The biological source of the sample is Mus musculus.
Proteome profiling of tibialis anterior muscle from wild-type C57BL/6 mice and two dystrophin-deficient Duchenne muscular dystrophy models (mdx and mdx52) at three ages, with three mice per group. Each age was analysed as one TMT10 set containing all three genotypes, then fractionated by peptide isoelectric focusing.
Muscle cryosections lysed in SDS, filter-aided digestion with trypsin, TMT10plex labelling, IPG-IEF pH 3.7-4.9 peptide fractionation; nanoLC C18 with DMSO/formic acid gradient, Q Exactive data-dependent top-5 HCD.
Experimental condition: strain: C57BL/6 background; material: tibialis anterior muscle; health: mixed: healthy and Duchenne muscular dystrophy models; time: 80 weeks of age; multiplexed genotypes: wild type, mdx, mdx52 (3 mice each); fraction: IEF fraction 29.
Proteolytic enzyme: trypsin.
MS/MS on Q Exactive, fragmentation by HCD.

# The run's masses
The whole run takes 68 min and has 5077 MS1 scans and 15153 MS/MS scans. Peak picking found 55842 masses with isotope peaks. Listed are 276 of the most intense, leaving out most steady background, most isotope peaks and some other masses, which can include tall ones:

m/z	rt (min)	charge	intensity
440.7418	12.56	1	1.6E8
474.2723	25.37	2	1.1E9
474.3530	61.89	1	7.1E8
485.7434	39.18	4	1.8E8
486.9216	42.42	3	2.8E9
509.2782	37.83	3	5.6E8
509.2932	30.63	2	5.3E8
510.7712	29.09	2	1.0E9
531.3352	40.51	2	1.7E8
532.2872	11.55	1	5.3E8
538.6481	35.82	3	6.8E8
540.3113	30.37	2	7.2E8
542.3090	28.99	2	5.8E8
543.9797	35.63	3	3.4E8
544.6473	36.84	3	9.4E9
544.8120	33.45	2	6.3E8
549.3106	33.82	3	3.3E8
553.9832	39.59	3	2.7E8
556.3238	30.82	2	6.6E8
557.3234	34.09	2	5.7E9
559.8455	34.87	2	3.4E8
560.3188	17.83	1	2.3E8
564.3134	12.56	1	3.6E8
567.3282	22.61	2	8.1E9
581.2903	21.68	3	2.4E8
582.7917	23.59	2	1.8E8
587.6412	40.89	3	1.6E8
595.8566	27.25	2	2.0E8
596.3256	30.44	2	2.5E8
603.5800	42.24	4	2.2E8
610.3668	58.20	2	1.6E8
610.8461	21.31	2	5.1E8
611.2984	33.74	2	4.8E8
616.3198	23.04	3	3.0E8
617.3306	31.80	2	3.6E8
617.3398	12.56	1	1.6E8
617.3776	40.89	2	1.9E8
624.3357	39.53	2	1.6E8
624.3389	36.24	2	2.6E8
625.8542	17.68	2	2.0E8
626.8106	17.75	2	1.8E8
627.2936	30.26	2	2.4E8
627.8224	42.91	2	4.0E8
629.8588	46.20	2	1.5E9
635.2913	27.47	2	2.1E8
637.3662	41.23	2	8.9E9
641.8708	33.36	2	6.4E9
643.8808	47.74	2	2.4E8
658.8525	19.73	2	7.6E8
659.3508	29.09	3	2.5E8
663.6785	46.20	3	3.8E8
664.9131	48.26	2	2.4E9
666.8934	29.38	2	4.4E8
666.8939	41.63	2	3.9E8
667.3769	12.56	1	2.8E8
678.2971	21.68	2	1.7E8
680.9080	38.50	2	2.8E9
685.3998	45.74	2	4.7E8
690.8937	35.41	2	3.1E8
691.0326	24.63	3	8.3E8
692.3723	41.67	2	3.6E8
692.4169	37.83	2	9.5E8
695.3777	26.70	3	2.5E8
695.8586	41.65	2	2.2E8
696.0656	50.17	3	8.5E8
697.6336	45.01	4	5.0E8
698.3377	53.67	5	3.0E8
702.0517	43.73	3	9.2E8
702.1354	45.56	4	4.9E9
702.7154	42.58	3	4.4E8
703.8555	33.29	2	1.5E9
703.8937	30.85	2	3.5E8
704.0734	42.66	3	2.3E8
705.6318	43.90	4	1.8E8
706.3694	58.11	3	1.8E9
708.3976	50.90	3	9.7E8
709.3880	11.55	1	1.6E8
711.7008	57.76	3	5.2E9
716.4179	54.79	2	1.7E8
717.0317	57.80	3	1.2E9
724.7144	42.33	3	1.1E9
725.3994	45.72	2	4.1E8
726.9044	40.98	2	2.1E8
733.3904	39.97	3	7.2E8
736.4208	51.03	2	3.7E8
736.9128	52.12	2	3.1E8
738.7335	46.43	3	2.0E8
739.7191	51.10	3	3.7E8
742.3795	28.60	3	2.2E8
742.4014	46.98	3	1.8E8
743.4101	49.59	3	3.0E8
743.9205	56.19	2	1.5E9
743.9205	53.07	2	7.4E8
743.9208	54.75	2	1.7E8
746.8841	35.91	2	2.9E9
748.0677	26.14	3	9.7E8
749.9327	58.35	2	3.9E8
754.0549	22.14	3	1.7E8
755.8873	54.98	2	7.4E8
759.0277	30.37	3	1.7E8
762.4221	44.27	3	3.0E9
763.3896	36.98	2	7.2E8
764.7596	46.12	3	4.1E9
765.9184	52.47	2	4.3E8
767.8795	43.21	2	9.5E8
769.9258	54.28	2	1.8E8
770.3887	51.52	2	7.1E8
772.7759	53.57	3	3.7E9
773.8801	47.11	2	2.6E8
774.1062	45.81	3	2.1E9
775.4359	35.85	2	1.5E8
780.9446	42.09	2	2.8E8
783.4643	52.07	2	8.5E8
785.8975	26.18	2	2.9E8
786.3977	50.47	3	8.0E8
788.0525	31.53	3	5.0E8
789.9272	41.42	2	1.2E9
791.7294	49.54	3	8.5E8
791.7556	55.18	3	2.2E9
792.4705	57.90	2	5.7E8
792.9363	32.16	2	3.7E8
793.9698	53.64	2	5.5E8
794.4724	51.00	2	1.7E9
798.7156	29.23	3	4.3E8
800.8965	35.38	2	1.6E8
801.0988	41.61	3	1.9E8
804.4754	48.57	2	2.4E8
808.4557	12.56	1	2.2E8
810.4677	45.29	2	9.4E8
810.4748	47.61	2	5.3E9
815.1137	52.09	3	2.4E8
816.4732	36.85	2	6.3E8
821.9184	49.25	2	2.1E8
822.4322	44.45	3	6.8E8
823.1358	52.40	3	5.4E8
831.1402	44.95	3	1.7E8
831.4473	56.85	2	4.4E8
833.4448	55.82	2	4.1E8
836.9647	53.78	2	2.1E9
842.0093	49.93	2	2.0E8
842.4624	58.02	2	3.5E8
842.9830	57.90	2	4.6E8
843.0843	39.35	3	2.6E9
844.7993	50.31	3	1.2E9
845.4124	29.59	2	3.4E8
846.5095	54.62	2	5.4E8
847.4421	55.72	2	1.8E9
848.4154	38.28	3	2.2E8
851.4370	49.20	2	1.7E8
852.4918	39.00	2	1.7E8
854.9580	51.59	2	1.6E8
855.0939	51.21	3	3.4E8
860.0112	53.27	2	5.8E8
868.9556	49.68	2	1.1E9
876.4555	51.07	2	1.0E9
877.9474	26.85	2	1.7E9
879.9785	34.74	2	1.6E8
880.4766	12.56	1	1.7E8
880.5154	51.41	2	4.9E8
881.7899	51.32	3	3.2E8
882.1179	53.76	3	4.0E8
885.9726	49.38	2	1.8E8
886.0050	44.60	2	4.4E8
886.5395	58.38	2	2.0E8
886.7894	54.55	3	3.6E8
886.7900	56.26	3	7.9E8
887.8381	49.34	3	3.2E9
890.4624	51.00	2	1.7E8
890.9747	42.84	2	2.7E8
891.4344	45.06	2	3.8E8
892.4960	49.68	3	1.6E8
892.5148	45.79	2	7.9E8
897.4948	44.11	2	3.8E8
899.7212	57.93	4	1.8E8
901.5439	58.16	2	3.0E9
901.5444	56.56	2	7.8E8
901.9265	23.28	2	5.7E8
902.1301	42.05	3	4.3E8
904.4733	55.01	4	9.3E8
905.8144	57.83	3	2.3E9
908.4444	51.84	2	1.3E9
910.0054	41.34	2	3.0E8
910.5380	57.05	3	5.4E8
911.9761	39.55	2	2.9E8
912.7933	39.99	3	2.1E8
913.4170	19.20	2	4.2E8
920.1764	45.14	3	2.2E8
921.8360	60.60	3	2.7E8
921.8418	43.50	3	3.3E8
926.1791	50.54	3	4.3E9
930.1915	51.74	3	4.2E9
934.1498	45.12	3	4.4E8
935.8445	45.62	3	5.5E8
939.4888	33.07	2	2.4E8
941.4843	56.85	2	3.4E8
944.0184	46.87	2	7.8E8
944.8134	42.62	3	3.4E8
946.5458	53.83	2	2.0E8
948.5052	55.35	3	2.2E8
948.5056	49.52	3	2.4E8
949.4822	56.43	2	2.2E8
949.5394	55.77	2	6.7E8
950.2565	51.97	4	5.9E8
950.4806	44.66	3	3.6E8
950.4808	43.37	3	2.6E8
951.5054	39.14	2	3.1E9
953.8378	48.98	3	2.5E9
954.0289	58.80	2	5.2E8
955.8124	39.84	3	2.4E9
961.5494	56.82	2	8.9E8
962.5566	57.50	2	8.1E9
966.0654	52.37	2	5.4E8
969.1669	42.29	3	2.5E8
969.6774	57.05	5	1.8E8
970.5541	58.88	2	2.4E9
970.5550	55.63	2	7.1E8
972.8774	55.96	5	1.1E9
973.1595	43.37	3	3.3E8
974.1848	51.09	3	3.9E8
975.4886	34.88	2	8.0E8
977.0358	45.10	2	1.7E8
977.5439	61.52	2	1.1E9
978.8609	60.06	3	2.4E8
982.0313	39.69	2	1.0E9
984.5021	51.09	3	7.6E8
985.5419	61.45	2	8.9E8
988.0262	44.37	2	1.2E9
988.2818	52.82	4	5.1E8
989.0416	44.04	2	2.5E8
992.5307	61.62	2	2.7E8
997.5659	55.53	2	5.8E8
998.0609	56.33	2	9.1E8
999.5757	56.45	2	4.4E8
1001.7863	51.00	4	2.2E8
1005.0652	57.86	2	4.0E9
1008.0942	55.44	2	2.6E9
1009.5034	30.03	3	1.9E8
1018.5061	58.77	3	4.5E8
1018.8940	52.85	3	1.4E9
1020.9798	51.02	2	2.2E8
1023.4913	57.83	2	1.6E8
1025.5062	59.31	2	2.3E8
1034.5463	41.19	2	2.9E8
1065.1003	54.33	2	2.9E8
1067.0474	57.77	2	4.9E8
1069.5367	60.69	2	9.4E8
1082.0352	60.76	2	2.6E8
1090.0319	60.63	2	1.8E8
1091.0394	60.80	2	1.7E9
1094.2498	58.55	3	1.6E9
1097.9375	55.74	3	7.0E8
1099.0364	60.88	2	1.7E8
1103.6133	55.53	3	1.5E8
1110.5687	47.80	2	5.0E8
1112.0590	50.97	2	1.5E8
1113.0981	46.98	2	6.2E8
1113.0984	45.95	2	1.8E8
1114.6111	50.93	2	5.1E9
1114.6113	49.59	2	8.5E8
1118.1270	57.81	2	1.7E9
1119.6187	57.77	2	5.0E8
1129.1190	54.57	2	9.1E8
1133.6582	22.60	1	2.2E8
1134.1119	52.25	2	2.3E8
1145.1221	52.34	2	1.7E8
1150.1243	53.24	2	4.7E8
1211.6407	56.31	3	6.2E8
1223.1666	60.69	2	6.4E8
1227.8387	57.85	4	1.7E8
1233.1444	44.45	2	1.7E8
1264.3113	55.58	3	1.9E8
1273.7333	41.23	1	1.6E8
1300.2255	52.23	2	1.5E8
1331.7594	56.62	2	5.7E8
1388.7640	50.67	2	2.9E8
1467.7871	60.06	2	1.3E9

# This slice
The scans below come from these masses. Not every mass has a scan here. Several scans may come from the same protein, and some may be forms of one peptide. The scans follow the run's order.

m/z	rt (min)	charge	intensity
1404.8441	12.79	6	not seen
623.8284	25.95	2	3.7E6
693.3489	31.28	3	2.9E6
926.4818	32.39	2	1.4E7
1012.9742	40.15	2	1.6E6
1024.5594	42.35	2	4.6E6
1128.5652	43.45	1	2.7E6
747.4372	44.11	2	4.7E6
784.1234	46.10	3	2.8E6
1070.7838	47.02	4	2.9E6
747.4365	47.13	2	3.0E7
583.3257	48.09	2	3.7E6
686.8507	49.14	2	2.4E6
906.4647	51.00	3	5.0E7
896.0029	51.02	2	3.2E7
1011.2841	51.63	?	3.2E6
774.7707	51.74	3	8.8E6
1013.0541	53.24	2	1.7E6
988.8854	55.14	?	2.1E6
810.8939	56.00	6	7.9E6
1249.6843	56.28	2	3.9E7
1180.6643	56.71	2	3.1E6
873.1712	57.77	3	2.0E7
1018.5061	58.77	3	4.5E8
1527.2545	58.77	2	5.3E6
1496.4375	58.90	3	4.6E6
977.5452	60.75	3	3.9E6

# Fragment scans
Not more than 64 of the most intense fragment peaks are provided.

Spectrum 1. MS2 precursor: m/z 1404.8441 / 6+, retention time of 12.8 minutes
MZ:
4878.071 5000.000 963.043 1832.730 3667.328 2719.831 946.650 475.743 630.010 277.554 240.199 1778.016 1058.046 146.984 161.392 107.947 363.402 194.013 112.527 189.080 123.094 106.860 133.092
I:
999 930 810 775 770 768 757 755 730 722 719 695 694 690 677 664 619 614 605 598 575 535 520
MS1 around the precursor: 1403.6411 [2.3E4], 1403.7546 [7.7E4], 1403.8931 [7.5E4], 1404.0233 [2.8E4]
Shortlist: no reliable match

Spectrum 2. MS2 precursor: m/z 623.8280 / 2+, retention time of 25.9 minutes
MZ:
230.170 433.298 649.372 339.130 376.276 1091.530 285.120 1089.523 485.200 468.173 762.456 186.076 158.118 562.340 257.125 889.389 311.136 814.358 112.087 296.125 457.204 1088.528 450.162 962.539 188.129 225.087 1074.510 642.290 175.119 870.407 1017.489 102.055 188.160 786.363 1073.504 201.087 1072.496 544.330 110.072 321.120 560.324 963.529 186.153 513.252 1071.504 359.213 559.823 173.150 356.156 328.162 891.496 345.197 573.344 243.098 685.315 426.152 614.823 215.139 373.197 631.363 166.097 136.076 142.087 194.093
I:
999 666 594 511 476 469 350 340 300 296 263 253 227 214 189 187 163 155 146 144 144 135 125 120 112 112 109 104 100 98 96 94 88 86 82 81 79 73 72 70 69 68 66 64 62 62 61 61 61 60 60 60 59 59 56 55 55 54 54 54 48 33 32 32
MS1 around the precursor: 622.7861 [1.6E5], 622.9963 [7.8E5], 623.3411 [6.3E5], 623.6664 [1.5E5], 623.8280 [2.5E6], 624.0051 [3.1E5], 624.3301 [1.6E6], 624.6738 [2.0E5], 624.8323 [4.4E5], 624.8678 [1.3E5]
Shortlist: no reliable match

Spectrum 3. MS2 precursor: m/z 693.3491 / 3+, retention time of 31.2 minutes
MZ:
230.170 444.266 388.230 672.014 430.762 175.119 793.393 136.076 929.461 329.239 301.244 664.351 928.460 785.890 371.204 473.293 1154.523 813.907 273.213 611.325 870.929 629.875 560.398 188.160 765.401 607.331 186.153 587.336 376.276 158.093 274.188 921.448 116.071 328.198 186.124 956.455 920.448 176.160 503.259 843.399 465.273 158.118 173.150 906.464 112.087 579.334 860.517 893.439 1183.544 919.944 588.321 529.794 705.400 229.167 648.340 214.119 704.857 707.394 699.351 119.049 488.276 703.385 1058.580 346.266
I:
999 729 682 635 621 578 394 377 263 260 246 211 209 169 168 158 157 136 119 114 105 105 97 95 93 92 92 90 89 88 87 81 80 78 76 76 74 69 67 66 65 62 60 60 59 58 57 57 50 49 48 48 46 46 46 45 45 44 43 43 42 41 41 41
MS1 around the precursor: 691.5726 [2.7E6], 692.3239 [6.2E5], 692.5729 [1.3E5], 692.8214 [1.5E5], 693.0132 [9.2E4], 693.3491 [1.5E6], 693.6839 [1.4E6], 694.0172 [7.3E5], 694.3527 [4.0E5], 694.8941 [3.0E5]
Shortlist:
1) [TMT6plex]-VDYGEYM[Oxidation]DK[TMT6plex]N[Deamidated]NVR [0.99]
Fragment annotation:
175.119 y1
274.188 y2
388.230 y3
503.259 y4
860.517 y5
430.762 y5++
488.276 y6++
329.239 b1
444.266 b2
607.331 b3
664.351 b4
793.393 b5
956.455 b6
158.093 y1-NH3
371.204 y3-NH3
1058.580 y7-CH4SO
1154.523 b8-CH4SO
301.244 a1
579.334 a3
765.401 a5
928.460 a6
672.014 p-CH4SO+++
186.124 int NV-CO
214.119 int NV
473.293 int DK[TMT6plex]
587.336 int K[TMT6plex]N[Deamidated]N
588.321 int DK[TMT6plex]N[Deamidated]
112.087 imm R-NH3
136.076 imm Y
230.170 tag ion

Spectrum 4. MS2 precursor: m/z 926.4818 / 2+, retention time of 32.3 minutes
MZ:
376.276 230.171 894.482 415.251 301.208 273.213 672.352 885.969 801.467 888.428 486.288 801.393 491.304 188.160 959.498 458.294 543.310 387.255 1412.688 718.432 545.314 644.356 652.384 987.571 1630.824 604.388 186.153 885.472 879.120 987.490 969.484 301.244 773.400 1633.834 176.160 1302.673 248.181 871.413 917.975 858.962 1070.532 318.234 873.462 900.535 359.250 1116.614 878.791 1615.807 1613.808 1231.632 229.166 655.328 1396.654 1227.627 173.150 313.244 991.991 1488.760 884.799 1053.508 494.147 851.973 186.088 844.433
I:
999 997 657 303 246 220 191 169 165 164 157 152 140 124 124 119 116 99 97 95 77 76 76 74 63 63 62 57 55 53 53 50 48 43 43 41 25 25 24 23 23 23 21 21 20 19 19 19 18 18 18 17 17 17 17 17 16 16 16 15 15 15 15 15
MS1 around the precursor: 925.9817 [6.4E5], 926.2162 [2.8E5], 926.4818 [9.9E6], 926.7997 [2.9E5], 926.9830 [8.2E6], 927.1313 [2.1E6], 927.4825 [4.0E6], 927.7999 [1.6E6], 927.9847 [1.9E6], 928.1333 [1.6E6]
Shortlist:
1) [TMT6plex]-ANAGEESVM[Oxidation]NLDK[TMT6plex] [0.99]
Fragment annotation:
376.276 y1
491.304 y2
604.388 y3
718.432 y4
655.328 y9++
301.208 b1
415.251 b2
486.288 b3
543.310 b4
672.352 b5
801.393 b6
888.428 b7
987.490 b8
359.250 y1-NH3
801.467 y5-CH4SO
900.535 y6-CH4SO
987.571 y7-CH4SO
1116.614 y8-CH4SO
1302.673 y10-CH4SO
969.484 b8-H2O
1070.532 b9-CH4SO
1412.688 b12-CH4SO
273.213 a1
387.255 a2
458.294 a3
644.356 a5
773.400 a6
959.498 a8
894.482 p-CH4SO++
917.975 p-NH3++
186.088 int NA
230.171 tag ion

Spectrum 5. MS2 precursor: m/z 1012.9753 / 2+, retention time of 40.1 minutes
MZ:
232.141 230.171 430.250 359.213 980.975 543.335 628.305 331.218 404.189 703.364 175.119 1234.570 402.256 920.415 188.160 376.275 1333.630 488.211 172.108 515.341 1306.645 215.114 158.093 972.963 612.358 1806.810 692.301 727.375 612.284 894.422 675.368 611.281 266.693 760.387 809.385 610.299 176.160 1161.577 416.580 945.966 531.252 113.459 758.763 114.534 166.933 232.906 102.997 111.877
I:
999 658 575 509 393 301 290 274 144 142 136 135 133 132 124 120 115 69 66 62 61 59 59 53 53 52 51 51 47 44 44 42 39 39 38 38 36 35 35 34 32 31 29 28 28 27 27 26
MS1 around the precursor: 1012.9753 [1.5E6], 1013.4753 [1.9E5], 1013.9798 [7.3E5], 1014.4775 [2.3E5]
Shortlist:
1) [TMT6plex]-EALC[Carbamidomethyl]GC[Carbamidomethyl]SLNVPTM[Oxidation]DGR [0.99]
Fragment annotation:
175.119 y1
232.141 y2
692.301 y6
359.213 b1
430.250 b2
543.335 b3
703.364 b4
760.387 b5
920.415 b6
1234.570 b9
158.093 y1-NH3
215.114 y2-NH3
531.252 y5-CH4SO
628.305 y6-CH4SO
727.375 y7-CH4SO
331.218 a1
402.256 a2
515.341 a3
675.368 a4
980.975 p-CH4SO++
230.171 tag ion

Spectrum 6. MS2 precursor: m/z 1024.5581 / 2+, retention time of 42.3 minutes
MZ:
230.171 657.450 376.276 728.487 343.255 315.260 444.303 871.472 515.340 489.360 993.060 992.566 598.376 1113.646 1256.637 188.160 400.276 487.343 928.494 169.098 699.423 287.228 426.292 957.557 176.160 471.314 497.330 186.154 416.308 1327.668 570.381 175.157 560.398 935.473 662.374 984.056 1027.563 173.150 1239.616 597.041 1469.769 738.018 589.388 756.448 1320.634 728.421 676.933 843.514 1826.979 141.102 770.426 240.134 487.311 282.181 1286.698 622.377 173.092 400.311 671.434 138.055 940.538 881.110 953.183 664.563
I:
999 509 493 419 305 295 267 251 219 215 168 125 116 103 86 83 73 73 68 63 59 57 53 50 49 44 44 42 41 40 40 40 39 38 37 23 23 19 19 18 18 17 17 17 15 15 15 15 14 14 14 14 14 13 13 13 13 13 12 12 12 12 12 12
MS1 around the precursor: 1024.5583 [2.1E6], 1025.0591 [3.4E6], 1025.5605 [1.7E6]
Shortlist:
1) [TMT6plex]-ITAM[Oxidation]TGDGVNDAPALK[TMT6plex] [0.99]
Fragment annotation:
376.276 y1
489.360 y2
560.398 y3
657.450 y4
728.487 y5
843.514 y6
957.557 y7
1113.646 y9
343.255 b1
444.303 b2
515.340 b3
662.374 b4
935.473 b7
1320.634 b11
940.538 y7-NH3
426.292 b2-H2O
497.330 b3-H2O
598.376 b4-CH4SO
699.423 b5-CH4SO
756.448 b6-CH4SO
871.472 b7-CH4SO
928.494 b8-CH4SO
1027.563 b9-CH4SO
1256.637 b11-CH4SO
1327.668 b12-CH4SO
315.260 a1
416.308 a2
487.343 a3
992.566 p-CH4SO++
141.102 int AP-CO
169.098 int AP
173.092 int TA
240.134 int APA
282.181 int PAL
230.171 tag ion
993.060 p-CH4SO++ M+1

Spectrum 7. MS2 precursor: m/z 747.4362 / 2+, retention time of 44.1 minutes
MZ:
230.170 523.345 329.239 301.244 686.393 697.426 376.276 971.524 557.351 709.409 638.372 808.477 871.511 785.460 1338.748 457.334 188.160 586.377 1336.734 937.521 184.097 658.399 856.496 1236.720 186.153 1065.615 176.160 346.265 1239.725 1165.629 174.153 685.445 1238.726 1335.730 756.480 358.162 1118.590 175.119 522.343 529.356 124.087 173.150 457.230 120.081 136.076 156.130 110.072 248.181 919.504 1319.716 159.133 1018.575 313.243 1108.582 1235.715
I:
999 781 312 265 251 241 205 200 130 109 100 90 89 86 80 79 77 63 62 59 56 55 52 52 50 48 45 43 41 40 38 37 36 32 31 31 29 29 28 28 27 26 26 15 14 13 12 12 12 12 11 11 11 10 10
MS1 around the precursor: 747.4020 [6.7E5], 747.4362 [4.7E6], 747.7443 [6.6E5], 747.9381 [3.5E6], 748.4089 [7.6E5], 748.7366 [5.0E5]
Shortlist:
1) [TMT6plex]-VK[Succinyl]EVADFK[TMT6plex] [0.90]
Fragment annotation:
376.276 y1
523.345 y2
638.372 y3
709.409 y4
808.477 y5
937.521 y6
1165.629 y7
329.239 b1
557.351 b2
686.393 b3
785.460 b4
856.496 b5
971.524 b6
1118.590 b7
919.504 y6-H2O
301.244 a1
529.356 a2
658.399 a3
358.162 int K[Succinyl]E
457.230 int K[Succinyl]EV
120.081 imm F
230.170 tag ion

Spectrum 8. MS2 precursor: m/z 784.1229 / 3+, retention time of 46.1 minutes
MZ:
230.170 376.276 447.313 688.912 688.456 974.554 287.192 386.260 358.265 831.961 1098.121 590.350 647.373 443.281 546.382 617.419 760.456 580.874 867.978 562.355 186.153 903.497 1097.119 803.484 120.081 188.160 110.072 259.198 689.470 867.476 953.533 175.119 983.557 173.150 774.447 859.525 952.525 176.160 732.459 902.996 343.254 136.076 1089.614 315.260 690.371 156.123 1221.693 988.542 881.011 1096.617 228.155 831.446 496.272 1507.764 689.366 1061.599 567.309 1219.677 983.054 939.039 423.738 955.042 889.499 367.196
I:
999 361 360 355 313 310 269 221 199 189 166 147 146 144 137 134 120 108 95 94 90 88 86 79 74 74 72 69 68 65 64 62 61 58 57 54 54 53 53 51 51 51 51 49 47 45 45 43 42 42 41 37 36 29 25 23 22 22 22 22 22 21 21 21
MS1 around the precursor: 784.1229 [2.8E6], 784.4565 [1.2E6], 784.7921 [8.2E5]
Shortlist:
1) [TMT6plex]-GVGFGLVDSEK[TMT6plex]DAAVAK[TMT6plex] [0.99]
Fragment annotation:
376.276 y1
447.313 y2
546.382 y3
617.419 y4
688.456 y5
803.484 y6
580.874 y7++
688.912 y9++
881.011 y13++
983.054 y15++
287.192 b1
386.260 b2
443.281 b3
590.350 b4
647.373 b5
760.456 b6
859.525 b7
974.554 b8
774.447 b11++
831.961 b12++
867.476 b13++
902.996 b14++
952.525 b15++
259.198 a1
358.265 a2
562.355 a4
732.459 a6
689.366 int DSEK[TMT6plex]
120.081 imm F
230.170 tag ion
867.978 b13++ M+1
903.497 b14++ M+1

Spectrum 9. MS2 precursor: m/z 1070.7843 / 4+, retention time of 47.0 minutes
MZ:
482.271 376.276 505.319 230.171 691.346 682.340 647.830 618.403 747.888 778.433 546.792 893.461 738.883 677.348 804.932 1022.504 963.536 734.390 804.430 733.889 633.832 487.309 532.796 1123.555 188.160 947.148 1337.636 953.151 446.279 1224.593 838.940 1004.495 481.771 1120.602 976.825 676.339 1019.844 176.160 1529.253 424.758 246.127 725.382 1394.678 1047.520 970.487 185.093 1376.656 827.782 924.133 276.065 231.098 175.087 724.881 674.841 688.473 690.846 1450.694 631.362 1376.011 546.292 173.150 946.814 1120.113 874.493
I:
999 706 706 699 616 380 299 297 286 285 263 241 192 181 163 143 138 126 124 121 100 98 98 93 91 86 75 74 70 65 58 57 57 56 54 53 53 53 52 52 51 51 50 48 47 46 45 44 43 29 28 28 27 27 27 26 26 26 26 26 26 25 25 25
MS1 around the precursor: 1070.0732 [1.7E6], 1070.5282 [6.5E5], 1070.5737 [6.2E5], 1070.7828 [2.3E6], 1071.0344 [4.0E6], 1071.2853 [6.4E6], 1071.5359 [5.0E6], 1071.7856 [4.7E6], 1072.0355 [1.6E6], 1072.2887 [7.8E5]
Shortlist:
1) [TMT6plex]-TK[TMT6plex]C[Carbamidomethyl]DEW[Oxidation]SIISEGK[TMT6plex]IEC[Carbamidomethyl]ESAETTEDC[Carbamidomethyl]IEK[TMT6plex] [0.90]
Fragment annotation:
376.276 y1
505.319 y2
618.403 y3
778.433 y4
893.461 y5
1022.504 y6
1123.555 y7
1224.593 y8
688.473 b2
424.758 b3++
963.536 b4
482.271 b4++
546.792 b5++
647.830 b6++
691.346 b7++
747.888 b8++
804.430 b9++
487.309 y2-H2O
1004.495 y6-H2O
682.340 b7-H2O++
738.883 b8-H2O++
838.940 b10-H2O++
231.098 int ET
276.065 int C[Carbamidomethyl]D
631.362 int SEGK[TMT6plex]
230.171 tag ion
804.932 b9++ M+1

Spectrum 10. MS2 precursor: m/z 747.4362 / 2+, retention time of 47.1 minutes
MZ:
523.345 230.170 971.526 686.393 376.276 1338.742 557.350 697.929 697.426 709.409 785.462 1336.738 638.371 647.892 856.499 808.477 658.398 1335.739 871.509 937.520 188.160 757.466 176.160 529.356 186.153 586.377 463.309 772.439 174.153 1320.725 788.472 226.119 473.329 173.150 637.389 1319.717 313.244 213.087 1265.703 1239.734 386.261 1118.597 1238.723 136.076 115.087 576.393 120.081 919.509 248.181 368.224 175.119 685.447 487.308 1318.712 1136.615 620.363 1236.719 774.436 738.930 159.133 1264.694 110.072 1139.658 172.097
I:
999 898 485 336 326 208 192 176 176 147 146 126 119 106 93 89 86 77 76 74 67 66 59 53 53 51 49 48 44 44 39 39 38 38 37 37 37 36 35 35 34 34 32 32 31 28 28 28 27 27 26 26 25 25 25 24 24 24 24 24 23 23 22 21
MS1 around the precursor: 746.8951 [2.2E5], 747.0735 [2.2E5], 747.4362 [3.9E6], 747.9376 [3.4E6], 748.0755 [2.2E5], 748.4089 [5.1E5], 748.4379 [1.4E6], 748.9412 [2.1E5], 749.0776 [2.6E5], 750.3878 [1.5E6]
The same precursor as scan 7, but 3 min later. Shared peaks include that scan's b6, b7, y1, y2, y3, y4, y5 and y6.
Shortlist:
1) [TMT6plex]-VK[Succinyl]EVADFK[TMT6plex] [0.90]
Fragment annotation:
376.276 y1
523.345 y2
638.371 y3
709.409 y4
808.477 y5
937.520 y6
557.350 b2
686.393 b3
785.462 b4
856.499 b5
971.526 b6
1118.597 b7
620.363 y3-H2O
919.509 y6-H2O
529.356 a2
658.398 a3
757.466 a4
120.081 imm F
230.170 tag ion

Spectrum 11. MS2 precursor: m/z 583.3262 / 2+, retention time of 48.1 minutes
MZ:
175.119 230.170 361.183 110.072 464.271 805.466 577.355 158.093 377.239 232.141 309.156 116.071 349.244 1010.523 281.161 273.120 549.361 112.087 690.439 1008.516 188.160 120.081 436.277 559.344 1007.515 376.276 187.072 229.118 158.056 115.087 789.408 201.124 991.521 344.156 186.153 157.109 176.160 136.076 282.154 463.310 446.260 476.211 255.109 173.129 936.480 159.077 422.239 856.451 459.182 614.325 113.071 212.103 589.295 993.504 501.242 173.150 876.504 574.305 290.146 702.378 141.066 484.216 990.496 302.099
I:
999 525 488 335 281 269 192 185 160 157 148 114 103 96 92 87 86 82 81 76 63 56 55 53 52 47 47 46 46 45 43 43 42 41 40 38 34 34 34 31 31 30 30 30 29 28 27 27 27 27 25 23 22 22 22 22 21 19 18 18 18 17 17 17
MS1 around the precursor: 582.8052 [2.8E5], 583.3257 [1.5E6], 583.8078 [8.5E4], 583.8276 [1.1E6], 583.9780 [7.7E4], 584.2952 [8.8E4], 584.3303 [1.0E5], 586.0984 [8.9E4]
Shortlist:
1) [TMT6plex]-FSILDADR [0.99]
Fragment annotation:
175.119 y1
290.146 y2
361.183 y3
476.211 y4
589.295 y5
702.378 y6
789.408 y7
377.239 b1
464.271 b2
577.355 b3
690.439 b4
805.466 b5
876.504 b6
157.109 y1-H2O
158.093 y1-NH3
273.120 y2-NH3
344.156 y3-NH3
459.182 y4-NH3
446.260 b2-H2O
559.344 b3-H2O
349.244 a1
436.277 a2
549.361 a3
159.077 int DA-CO
173.129 int SI-CO
187.072 int DA
201.124 int SI
229.118 int LD
302.099 int DAD
112.087 imm R-NH3
120.081 imm F
230.170 tag ion

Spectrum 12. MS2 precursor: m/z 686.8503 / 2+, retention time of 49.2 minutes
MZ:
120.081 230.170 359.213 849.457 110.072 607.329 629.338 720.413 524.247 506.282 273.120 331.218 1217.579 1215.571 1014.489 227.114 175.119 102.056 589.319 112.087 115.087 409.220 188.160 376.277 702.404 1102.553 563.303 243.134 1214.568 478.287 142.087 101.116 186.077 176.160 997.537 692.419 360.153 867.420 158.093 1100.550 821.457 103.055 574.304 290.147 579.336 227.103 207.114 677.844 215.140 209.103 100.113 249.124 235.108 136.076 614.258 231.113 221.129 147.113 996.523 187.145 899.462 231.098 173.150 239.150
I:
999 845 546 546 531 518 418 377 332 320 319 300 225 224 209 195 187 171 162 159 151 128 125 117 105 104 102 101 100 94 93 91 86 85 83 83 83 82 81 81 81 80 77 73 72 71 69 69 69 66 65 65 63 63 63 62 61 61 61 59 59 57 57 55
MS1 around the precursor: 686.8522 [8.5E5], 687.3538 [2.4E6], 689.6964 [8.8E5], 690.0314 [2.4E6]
Shortlist:
1) [TMT6plex]-EFTLEFSRD [0.99]
Fragment annotation:
290.147 y2
524.247 y4
867.420 y7
1014.489 y8
359.213 b1
506.282 b2
607.329 b3
720.413 b4
849.457 b5
996.523 b6
273.120 y2-NH3
360.153 y3-NH3
589.319 b3-H2O
702.404 b4-H2O
331.218 a1
478.287 a2
579.336 a3
692.419 a4
821.457 a5
677.844 p-H2O++
187.145 int TL-CO
207.114 int FS-CO
215.140 int TL
221.129 int FT-CO
231.113 int FT-H2O
235.108 int FS
243.134 int LE
249.124 int FT
102.056 imm E
112.087 imm R-NH3
120.081 imm F
230.170 tag ion

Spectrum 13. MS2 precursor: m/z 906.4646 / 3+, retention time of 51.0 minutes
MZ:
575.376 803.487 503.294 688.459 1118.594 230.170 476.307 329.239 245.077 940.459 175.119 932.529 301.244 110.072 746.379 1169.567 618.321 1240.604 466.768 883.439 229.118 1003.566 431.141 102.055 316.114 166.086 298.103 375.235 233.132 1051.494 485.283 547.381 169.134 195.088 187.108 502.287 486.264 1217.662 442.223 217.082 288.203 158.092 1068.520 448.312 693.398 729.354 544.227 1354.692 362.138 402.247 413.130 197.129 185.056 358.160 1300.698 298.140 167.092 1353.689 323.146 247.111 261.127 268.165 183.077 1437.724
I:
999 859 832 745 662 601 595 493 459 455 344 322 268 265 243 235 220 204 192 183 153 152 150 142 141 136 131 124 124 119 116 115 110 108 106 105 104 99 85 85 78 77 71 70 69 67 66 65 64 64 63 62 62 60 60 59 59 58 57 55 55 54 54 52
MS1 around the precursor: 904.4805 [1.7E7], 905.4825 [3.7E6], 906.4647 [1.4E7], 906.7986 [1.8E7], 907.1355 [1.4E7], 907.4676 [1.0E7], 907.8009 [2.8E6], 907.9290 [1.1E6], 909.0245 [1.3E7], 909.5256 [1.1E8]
Shortlist:
1) [TMT6plex]-VFVLDEADVM[Oxidation]IATQGHQDQSIR [0.99]
Fragment annotation:
175.119 y1
288.203 y2
375.235 y3
503.294 y4
618.321 y5
746.379 y6
883.439 y7
442.223 y7++
940.459 y8
1068.520 y9
1169.567 y10
1240.604 y11
1353.689 y12
329.239 b1
476.307 b2
575.376 b3
688.459 b4
803.487 b5
932.529 b6
1003.566 b7
1118.594 b8
1217.662 b9
158.092 y1-NH3
485.283 y4-H2O
486.264 y4-NH3
729.354 y6-NH3
1051.494 y9-NH3
1300.698 b10-CH4SO
301.244 a1
448.312 a2
547.381 a3
167.092 int GH-CO
195.088 int GH
217.082 int DE-CO
229.118 int LD
233.132 int M[Oxidation]I-CO
245.077 int DE
247.111 int VM[Oxidation]
261.127 int M[Oxidation]I
298.103 int DEA-H2O
316.114 int DEA
323.146 int QGH
358.160 int LDE
362.138 int DVM[Oxidation]
431.141 int DEAD
102.055 imm E
110.072 imm H
230.170 tag ion
1354.692 y12 M+1

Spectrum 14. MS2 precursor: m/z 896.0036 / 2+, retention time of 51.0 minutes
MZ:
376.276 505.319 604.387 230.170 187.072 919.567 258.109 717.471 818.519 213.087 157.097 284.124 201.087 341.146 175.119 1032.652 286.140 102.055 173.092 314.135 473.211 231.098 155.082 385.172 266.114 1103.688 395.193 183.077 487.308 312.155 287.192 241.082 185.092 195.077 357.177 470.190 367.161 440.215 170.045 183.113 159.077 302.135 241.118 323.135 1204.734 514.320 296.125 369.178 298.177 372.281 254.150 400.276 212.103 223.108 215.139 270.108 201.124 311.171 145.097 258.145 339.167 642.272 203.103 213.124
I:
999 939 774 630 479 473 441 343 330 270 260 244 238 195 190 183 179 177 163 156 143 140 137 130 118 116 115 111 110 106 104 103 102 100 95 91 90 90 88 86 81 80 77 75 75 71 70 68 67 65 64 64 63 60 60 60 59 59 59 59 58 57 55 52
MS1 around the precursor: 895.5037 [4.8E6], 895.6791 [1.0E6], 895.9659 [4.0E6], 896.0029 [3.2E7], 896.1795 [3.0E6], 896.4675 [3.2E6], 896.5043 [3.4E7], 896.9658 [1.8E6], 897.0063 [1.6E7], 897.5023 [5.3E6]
Shortlist:
1) VGEATETALTTLVEK[TMT6plex] [0.99]
Fragment annotation:
376.276 y1
505.319 y2
604.387 y3
717.471 y4
818.519 y5
919.567 y6
1032.652 y7
1103.688 y8
1204.734 y9
157.097 b2
286.140 b3
357.177 b4
487.308 y2-H2O
339.167 b4-H2O
440.215 b5-H2O
258.145 a3
145.097 int AT-CO
155.082 int AT-H2O
159.077 int GE-CO
173.092 int AT
183.077 int EA-H2O
185.092 int TT-H2O
187.072 int GE
201.087 int EA
203.103 int TT
213.087 int TE-H2O
215.139 int LT
231.098 int TE
258.109 int GEA
284.124 int EAT-H2O
302.135 int EAT
102.055 imm E
230.170 tag ion

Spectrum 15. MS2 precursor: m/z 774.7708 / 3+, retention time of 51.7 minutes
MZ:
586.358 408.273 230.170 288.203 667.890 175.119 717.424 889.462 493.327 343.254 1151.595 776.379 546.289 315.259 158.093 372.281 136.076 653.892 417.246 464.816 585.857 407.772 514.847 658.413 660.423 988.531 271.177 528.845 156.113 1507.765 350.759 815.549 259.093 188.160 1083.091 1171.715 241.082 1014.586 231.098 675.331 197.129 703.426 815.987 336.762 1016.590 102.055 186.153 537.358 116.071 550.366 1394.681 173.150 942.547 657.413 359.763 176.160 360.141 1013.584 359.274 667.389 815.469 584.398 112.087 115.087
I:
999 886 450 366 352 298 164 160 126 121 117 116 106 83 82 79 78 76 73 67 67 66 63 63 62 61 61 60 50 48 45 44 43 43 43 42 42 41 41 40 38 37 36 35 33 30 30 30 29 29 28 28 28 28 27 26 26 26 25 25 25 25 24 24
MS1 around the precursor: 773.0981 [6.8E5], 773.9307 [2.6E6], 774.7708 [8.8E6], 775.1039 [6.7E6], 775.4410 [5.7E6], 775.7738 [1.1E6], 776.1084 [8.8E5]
Shortlist:
1) [TMT6plex]-LK[TMT6plex]DLGADYVLTEEELR [0.99]
Fragment annotation:
175.119 y1
288.203 y2
417.246 y3
546.289 y4
675.331 y5
776.379 y6
889.462 y7
988.531 y8
1151.595 y9
1394.681 y12
1507.765 y13
343.254 b1
350.759 b2++
408.273 b3++
464.816 b4++
493.327 b5++
528.845 b6++
1171.715 b7
586.358 b7++
667.890 b8++
717.424 b9++
158.093 y1-NH3
271.177 y2-NH3
315.259 a1
231.098 int TE
241.082 int EE-H2O
259.093 int EE
360.141 int TEE
102.055 imm E
112.087 imm R-NH3
136.076 imm Y
230.170 tag ion

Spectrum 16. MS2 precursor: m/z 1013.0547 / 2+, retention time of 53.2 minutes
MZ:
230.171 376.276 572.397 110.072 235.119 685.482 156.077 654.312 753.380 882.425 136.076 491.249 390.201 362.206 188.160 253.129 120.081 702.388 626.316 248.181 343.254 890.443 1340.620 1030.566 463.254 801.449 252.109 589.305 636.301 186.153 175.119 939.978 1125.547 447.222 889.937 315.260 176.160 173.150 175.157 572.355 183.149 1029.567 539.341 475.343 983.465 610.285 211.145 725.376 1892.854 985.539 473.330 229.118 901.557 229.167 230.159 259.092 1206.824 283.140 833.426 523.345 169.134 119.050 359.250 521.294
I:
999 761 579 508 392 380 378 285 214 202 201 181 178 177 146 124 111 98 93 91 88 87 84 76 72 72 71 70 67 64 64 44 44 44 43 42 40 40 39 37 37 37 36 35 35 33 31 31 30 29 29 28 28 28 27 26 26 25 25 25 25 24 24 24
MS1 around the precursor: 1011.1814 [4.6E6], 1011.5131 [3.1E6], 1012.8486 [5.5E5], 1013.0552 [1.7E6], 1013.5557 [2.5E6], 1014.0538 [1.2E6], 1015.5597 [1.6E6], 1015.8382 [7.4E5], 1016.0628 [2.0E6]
Shortlist:
1) [TMT6plex]-C[Carbamidomethyl]TYVEEITDLPVK[TMT6plex] [0.99]
Fragment annotation:
376.276 y1
475.343 y2
572.397 y3
685.482 y4
901.557 y6
390.201 b1
491.249 b2
654.312 b3
753.380 b4
882.425 b5
1340.620 b9
359.250 y1-NH3
636.301 b3-H2O
362.206 a1
463.254 a2
626.316 a3
183.149 int LP-CO
211.145 int LP
229.118 int VE
259.092 int EE
136.076 imm Y
230.171 tag ion

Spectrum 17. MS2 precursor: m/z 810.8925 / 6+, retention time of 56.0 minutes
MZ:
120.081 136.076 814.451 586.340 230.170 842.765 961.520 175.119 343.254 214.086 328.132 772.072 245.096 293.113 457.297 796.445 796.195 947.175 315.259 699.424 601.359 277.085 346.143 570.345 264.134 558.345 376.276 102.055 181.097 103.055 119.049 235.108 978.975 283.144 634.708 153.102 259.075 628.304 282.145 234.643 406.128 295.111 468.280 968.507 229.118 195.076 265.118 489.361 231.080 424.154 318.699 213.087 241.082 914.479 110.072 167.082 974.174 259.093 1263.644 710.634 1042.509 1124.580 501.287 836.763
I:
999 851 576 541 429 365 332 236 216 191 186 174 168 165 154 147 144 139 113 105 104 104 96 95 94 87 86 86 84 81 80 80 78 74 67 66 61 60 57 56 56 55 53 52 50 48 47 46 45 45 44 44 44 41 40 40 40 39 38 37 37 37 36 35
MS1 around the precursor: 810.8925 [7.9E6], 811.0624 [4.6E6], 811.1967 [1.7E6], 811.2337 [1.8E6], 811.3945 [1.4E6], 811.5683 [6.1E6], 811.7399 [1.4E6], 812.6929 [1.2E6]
Shortlist:
1) [TMT6plex]-LNEIDFYEAFM[Oxidation]EEPM[Oxidation]TIPDK[TMT6plex]PNSEEEIVSFVEEHRR [0.90]
Fragment annotation:
175.119 y1
468.280 y3
234.643 y3++
978.975 y16++
772.072 y17+++
1263.644 y19++
842.765 y19+++
343.254 b1
457.297 b2
586.340 b3
699.424 b4
814.451 b5
961.520 b6
1124.580 b7
1042.509 y8-NH3
796.445 b5-H2O
315.259 a1
558.345 a3
213.087 int PD
229.118 int ID
235.108 int SF
241.082 int EE-H2O
245.096 int PM[Oxidation]
259.075 int M[Oxidation]E-H2O
259.093 int EE
265.118 int YE-CO
277.085 int M[Oxidation]E
293.113 int YE
295.111 int FM[Oxidation]
328.132 int PM[Oxidation]T-H2O
346.143 int PM[Oxidation]T
406.128 int M[Oxidation]EE
424.154 int FM[Oxidation]E
570.345 int PDK[TMT6plex]
102.055 imm E
110.072 imm H
120.081 imm F
136.076 imm Y
230.170 tag ion

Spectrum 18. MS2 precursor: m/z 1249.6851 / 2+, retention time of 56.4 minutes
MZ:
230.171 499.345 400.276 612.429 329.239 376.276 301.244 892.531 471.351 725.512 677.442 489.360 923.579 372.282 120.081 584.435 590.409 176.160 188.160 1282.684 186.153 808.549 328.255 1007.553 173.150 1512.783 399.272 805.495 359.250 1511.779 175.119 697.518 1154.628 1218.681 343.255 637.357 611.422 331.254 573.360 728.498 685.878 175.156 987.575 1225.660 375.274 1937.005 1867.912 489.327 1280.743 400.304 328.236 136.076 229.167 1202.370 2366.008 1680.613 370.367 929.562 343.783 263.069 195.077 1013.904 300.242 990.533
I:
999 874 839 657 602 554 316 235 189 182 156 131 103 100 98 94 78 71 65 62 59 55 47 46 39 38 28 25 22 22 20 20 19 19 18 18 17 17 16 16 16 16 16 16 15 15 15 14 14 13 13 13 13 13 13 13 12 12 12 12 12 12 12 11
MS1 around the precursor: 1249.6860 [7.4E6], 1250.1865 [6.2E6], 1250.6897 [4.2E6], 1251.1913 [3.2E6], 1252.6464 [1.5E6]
Shortlist:
1) [TMT6plex]-VAVLLM[Oxidation]DTQGAFDSQSTIK[TMT6plex] [0.99]
Fragment annotation:
376.276 y1
489.360 y2
590.409 y3
677.442 y4
805.495 y5
892.531 y6
1007.553 y7
1154.628 y8
1225.660 y9
1282.684 y10
1511.779 y12
329.239 b1
400.276 b2
499.345 b3
612.429 b4
725.512 b5
987.575 b7
359.250 y1-NH3
990.533 y7-NH3
808.549 b6-CH4SO
923.579 b7-CH4SO
1280.743 b11-CH4SO
301.244 a1
372.282 a2
471.351 a3
584.435 a4
697.518 a5
263.069 int M[Oxidation]D
120.081 imm F
230.171 tag ion
1512.783 y12 M+1

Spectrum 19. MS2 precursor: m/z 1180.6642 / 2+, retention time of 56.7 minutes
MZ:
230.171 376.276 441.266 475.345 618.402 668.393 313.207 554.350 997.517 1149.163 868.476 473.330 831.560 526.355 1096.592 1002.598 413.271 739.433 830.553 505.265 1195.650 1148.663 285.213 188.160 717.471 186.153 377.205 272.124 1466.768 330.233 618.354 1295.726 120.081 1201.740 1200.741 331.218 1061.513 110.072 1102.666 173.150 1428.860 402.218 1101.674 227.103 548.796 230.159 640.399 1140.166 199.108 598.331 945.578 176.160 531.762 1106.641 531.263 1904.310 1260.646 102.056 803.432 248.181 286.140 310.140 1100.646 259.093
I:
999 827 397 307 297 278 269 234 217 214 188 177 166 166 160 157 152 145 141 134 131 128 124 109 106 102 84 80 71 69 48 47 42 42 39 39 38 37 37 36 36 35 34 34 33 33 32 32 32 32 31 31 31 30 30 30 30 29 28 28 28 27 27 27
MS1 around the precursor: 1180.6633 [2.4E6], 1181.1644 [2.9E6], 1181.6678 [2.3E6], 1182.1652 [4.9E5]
Shortlist:
1) [TMT6plex]-M[Oxidation]QINAEEVVVGDLVE[Methyl]VK[TMT6plex] [0.90]
Fragment annotation:
376.276 y1
475.345 y2
618.402 y3
717.471 y4
830.553 y5
945.578 y6
1002.598 y7
1101.674 y8
1200.741 y9
1428.860 y11
377.205 b1
505.265 b2
618.354 b3
803.432 b5
1061.513 b7
441.266 b2-CH4SO
554.350 b3-CH4SO
668.393 b4-CH4SO
739.433 b5-CH4SO
868.476 b6-CH4SO
997.517 b7-CH4SO
1195.650 b9-CH4SO
1466.768 b12-CH4SO
1148.663 p-CH4SO++
272.124 int VGD
286.140 int GDL
102.056 imm E
230.171 tag ion
1149.163 p-CH4SO++ M+1
1201.740 y9 M+1

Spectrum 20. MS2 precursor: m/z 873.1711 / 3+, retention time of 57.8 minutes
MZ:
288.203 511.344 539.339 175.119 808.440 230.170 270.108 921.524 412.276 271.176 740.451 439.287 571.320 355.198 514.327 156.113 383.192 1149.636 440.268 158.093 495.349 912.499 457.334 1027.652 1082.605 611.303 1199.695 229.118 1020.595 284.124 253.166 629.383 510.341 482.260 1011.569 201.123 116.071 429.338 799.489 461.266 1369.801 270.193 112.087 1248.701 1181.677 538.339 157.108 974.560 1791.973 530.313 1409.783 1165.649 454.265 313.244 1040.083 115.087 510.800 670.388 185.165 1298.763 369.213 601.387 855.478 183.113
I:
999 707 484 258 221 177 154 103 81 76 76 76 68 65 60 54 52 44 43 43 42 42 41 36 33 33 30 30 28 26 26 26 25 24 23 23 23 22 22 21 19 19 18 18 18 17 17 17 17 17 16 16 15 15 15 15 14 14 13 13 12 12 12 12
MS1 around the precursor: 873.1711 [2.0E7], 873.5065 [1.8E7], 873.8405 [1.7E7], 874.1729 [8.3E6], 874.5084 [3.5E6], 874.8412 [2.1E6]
Shortlist:
1) [TMT6plex]-D[Dehydrated]IVPGDIVEVAVGDK[TMT6plex]VPADIR [0.45]
2) [TMT6plex]-D[Dehydrated]IVPGDIVEVAVGDK[TMT6plex]VPADLR [0.45]
Mass alone cannot separate the I and L versions.
Fragment annotation, taking the likeliest candidate:
175.119 y1
288.203 y2
571.320 y5
670.388 y6
1027.652 y7
514.327 y7++
1199.695 y9
1298.763 y10
1369.801 y11
1040.083 y18++
440.268 b2
539.339 b3
808.440 b6
921.524 b7
1020.595 b8
1149.636 b9
1248.701 b10
974.560 b15++
1165.649 b19++
157.108 y1-H2O
158.093 y1-NH3
270.193 y2-H2O
271.176 y2-NH3
1181.677 y9-H2O
412.276 a2
511.344 a3
201.123 int DI-CO
229.118 int DI
270.108 int PGD
284.124 int PAD
383.192 int PGDI
429.338 int K[TMT6plex]V-CO
457.334 int K[TMT6plex]V
482.260 int PGDIV
530.313 int GDK[TMT6plex]
611.303 int PGDIVE
629.383 int VGDK[TMT6plex]
112.087 imm R-NH3
230.170 tag ion

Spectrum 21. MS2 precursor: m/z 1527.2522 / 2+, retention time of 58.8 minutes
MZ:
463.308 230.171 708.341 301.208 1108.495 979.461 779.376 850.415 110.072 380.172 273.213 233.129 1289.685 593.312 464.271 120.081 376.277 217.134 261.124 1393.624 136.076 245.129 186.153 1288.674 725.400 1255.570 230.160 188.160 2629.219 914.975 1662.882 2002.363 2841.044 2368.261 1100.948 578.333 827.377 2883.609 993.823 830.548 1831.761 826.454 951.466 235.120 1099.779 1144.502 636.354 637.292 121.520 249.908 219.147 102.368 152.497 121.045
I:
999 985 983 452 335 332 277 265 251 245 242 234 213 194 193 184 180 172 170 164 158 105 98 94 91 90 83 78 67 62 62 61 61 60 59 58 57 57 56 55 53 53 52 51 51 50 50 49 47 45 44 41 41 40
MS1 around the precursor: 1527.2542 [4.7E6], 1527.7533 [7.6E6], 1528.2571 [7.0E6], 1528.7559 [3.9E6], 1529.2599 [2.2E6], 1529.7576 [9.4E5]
Shortlist:
1) [TMT6plex]-AYEDAAEEFHPYIPFFATFDSK[TMT6plex] [0.99]
Fragment annotation:
376.277 y1
463.308 y2
578.333 y3
725.400 y4
826.454 y5
1288.674 y9
301.208 b1
464.271 b2
593.312 b3
708.341 b4
779.376 b5
850.415 b6
979.461 b7
1108.495 b8
1255.570 b9
273.213 a1
951.466 a7
217.134 int PF-CO
233.129 int PY-CO
235.120 int HP
245.129 int PF
261.124 int PY
110.072 imm H
120.081 imm F
136.076 imm Y
230.171 tag ion

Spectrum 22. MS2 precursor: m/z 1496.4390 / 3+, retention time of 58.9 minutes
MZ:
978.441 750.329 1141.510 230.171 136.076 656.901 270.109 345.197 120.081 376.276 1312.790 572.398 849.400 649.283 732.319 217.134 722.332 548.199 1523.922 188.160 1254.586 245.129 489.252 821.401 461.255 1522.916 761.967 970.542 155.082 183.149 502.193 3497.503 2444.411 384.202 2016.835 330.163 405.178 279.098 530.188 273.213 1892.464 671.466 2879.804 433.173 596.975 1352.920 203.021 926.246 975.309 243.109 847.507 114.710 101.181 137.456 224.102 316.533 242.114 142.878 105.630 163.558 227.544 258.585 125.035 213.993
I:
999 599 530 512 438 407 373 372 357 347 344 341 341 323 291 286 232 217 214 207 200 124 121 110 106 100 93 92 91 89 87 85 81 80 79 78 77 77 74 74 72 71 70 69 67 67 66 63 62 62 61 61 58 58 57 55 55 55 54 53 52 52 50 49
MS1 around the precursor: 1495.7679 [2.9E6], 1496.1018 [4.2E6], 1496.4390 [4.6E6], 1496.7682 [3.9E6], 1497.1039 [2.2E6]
Shortlist:
1) [TMT6plex]-DGSC[Carbamidomethyl]TVEYIPFTPGDYDVNITFGGQPIPGSPFRVPVK[TMT6plex] at M+2 [0.85]
Fragment annotation:
376.276 y1
572.398 y3
671.466 y4
1312.790 y10
656.901 y10++
761.967 y12++
345.197 b1
489.252 b3
649.283 b4
750.329 b5
849.400 b6
978.441 b7
1141.510 b8
1254.586 b9
732.319 b5-H2O
461.255 a3
722.332 a5
821.401 a6
155.082 int PG
217.134 int PF-CO
224.102 int PGS-H2O
242.114 int PGS
243.109 int GGQ
245.129 int PF
270.109 int PGD
279.098 int DY
433.173 int PGDY
548.199 int PGDYD
120.081 imm F
136.076 imm Y
230.171 tag ion

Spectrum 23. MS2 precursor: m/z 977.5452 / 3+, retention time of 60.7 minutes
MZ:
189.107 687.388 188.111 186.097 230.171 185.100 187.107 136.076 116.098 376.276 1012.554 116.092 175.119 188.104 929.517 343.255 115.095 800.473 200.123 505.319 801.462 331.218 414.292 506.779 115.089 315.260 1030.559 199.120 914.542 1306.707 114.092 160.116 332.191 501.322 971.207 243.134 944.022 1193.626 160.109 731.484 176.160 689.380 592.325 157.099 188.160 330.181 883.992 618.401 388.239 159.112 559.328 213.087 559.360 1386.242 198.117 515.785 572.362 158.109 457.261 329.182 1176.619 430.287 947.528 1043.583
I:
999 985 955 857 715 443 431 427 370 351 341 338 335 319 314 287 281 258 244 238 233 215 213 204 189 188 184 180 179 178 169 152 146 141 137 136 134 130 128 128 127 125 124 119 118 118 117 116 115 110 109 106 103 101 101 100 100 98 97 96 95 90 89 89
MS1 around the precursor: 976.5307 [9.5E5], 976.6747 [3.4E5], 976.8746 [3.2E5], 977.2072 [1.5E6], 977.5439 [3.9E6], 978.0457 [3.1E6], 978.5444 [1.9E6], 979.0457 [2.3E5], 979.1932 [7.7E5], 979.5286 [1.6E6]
Shortlist:
1) [TMT6plex]-TVEELLETGLIQVATREEELSAIR at M+2 [0.90]
Fragment annotation:
175.119 y1
559.360 y5
331.218 b1
430.287 b2
559.328 b3
801.462 b5
914.542 b6
1043.583 b7
883.992 y16-H2O++
1176.619 b19-H2O++
971.207 p-NH3+++
230.171 tag ion

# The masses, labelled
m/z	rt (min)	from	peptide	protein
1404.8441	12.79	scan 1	no label	-
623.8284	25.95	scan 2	no label	-
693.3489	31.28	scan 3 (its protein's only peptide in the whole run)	[TMT6plex]-VDYGEYM[Oxidation]DK[TMT6plex]N[Deamidated]NVR	Ssbp1 (rests on one peptide)
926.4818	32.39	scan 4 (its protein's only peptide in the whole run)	[TMT6plex]-ANAGEESVM[Oxidation]NLDK[TMT6plex]	Sdha (rests on one peptide)
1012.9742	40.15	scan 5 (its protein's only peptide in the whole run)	[TMT6plex]-EALC[Carbamidomethyl]GC[Carbamidomethyl]SLNVPTM[Oxidation]DGR	Dnajb4 (rests on one peptide)
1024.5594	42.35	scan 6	[TMT6plex]-ITAM[Oxidation]TGDGVNDAPALK[TMT6plex]	Atp2a1 (or a close relative)
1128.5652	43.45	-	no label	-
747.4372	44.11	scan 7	[TMT6plex]-VK[Succinyl]EVADFK[TMT6plex]	Flnc
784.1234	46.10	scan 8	[TMT6plex]-GVGFGLVDSEK[TMT6plex]DAAVAK[TMT6plex]	Casq1
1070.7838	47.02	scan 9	[TMT6plex]-TK[TMT6plex]C[Carbamidomethyl]DEW[Oxidation]SIISEGK[TMT6plex]IEC[Carbamidomethyl]ESAETTEDC[Carbamidomethyl]IEK[TMT6plex]	Tf
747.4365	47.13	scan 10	[TMT6plex]-VK[Succinyl]EVADFK[TMT6plex]	Flnc
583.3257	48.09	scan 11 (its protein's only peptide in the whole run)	[TMT6plex]-FSILDADR	Plscr3 (rests on one peptide)
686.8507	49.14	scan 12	[TMT6plex]-EFTLEFSRD	Atp2a1 (or a close relative)
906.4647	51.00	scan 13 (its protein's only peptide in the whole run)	[TMT6plex]-VFVLDEADVM[Oxidation]IATQGHQDQSIR	Ddx19a (rests on one peptide)
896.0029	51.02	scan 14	VGEATETALTTLVEK[TMT6plex]	Atp2a1
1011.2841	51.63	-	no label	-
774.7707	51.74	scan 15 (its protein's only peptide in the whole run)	[TMT6plex]-LK[TMT6plex]DLGADYVLTEEELR	Mecr (rests on one peptide)
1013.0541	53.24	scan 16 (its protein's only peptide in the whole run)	[TMT6plex]-C[Carbamidomethyl]TYVEEITDLPVK[TMT6plex]	Psmd12 (rests on one peptide)
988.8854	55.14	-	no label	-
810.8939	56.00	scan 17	[TMT6plex]-LNEIDFYEAFM[Oxidation]EEPM[Oxidation]TIPDK[TMT6plex]PNSEEEIVSFVEEHRR	Casq1
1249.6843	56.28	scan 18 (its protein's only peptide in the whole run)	[TMT6plex]-VAVLLM[Oxidation]DTQGAFDSQSTIK[TMT6plex]	Atl2 (rests on one peptide)
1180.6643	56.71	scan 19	[TMT6plex]-M[Oxidation]QINAEEVVVGDLVE[Methyl]VK[TMT6plex]	Atp1a2
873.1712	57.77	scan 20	[TMT6plex]-D[Dehydrated]IVPGDIVEVAVGDK[TMT6plex]VPADIR (I or L uncertain)	Atp2a1 (or a close relative)
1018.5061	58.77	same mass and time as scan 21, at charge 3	[TMT6plex]-AYEDAAEEFHPYIPFFATFDSK[TMT6plex]	Casq1
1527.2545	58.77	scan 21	[TMT6plex]-AYEDAAEEFHPYIPFFATFDSK[TMT6plex]	Casq1
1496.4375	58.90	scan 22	[TMT6plex]-DGSC[Carbamidomethyl]TVEYIPFTPGDYDVNITFGGQPIPGSPFRVPVK[TMT6plex] at M+2	Flnc
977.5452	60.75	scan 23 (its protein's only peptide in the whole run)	[TMT6plex]-TVEELLETGLIQVATREEELSAIR at M+2	Ktn1 (rests on one peptide)

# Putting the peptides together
- Scans 6, 12, 14 and 20: 4 peptides of Sarcoplasmic/endoplasmic reticulum calcium ATPase 1 (Atp2a1, Q8R429). These scans cover residues 144-164, 437-451, 482-490 and 697-712 of its 994 residues. 3 of the peptides could also come from a close relative.
- Scans 7, 10 and 22: 2 peptides of Filamin-C (Flnc, Q8VHX6). These scans cover residues 492-499 and 1403-1439 of its 2726 residues.
- Scans 8, 17 and 21: 3 peptides of Calsequestrin-1 (Casq1, O09165). These scans cover residues 103-119, 196-217 and 226-261 of its 405 residues.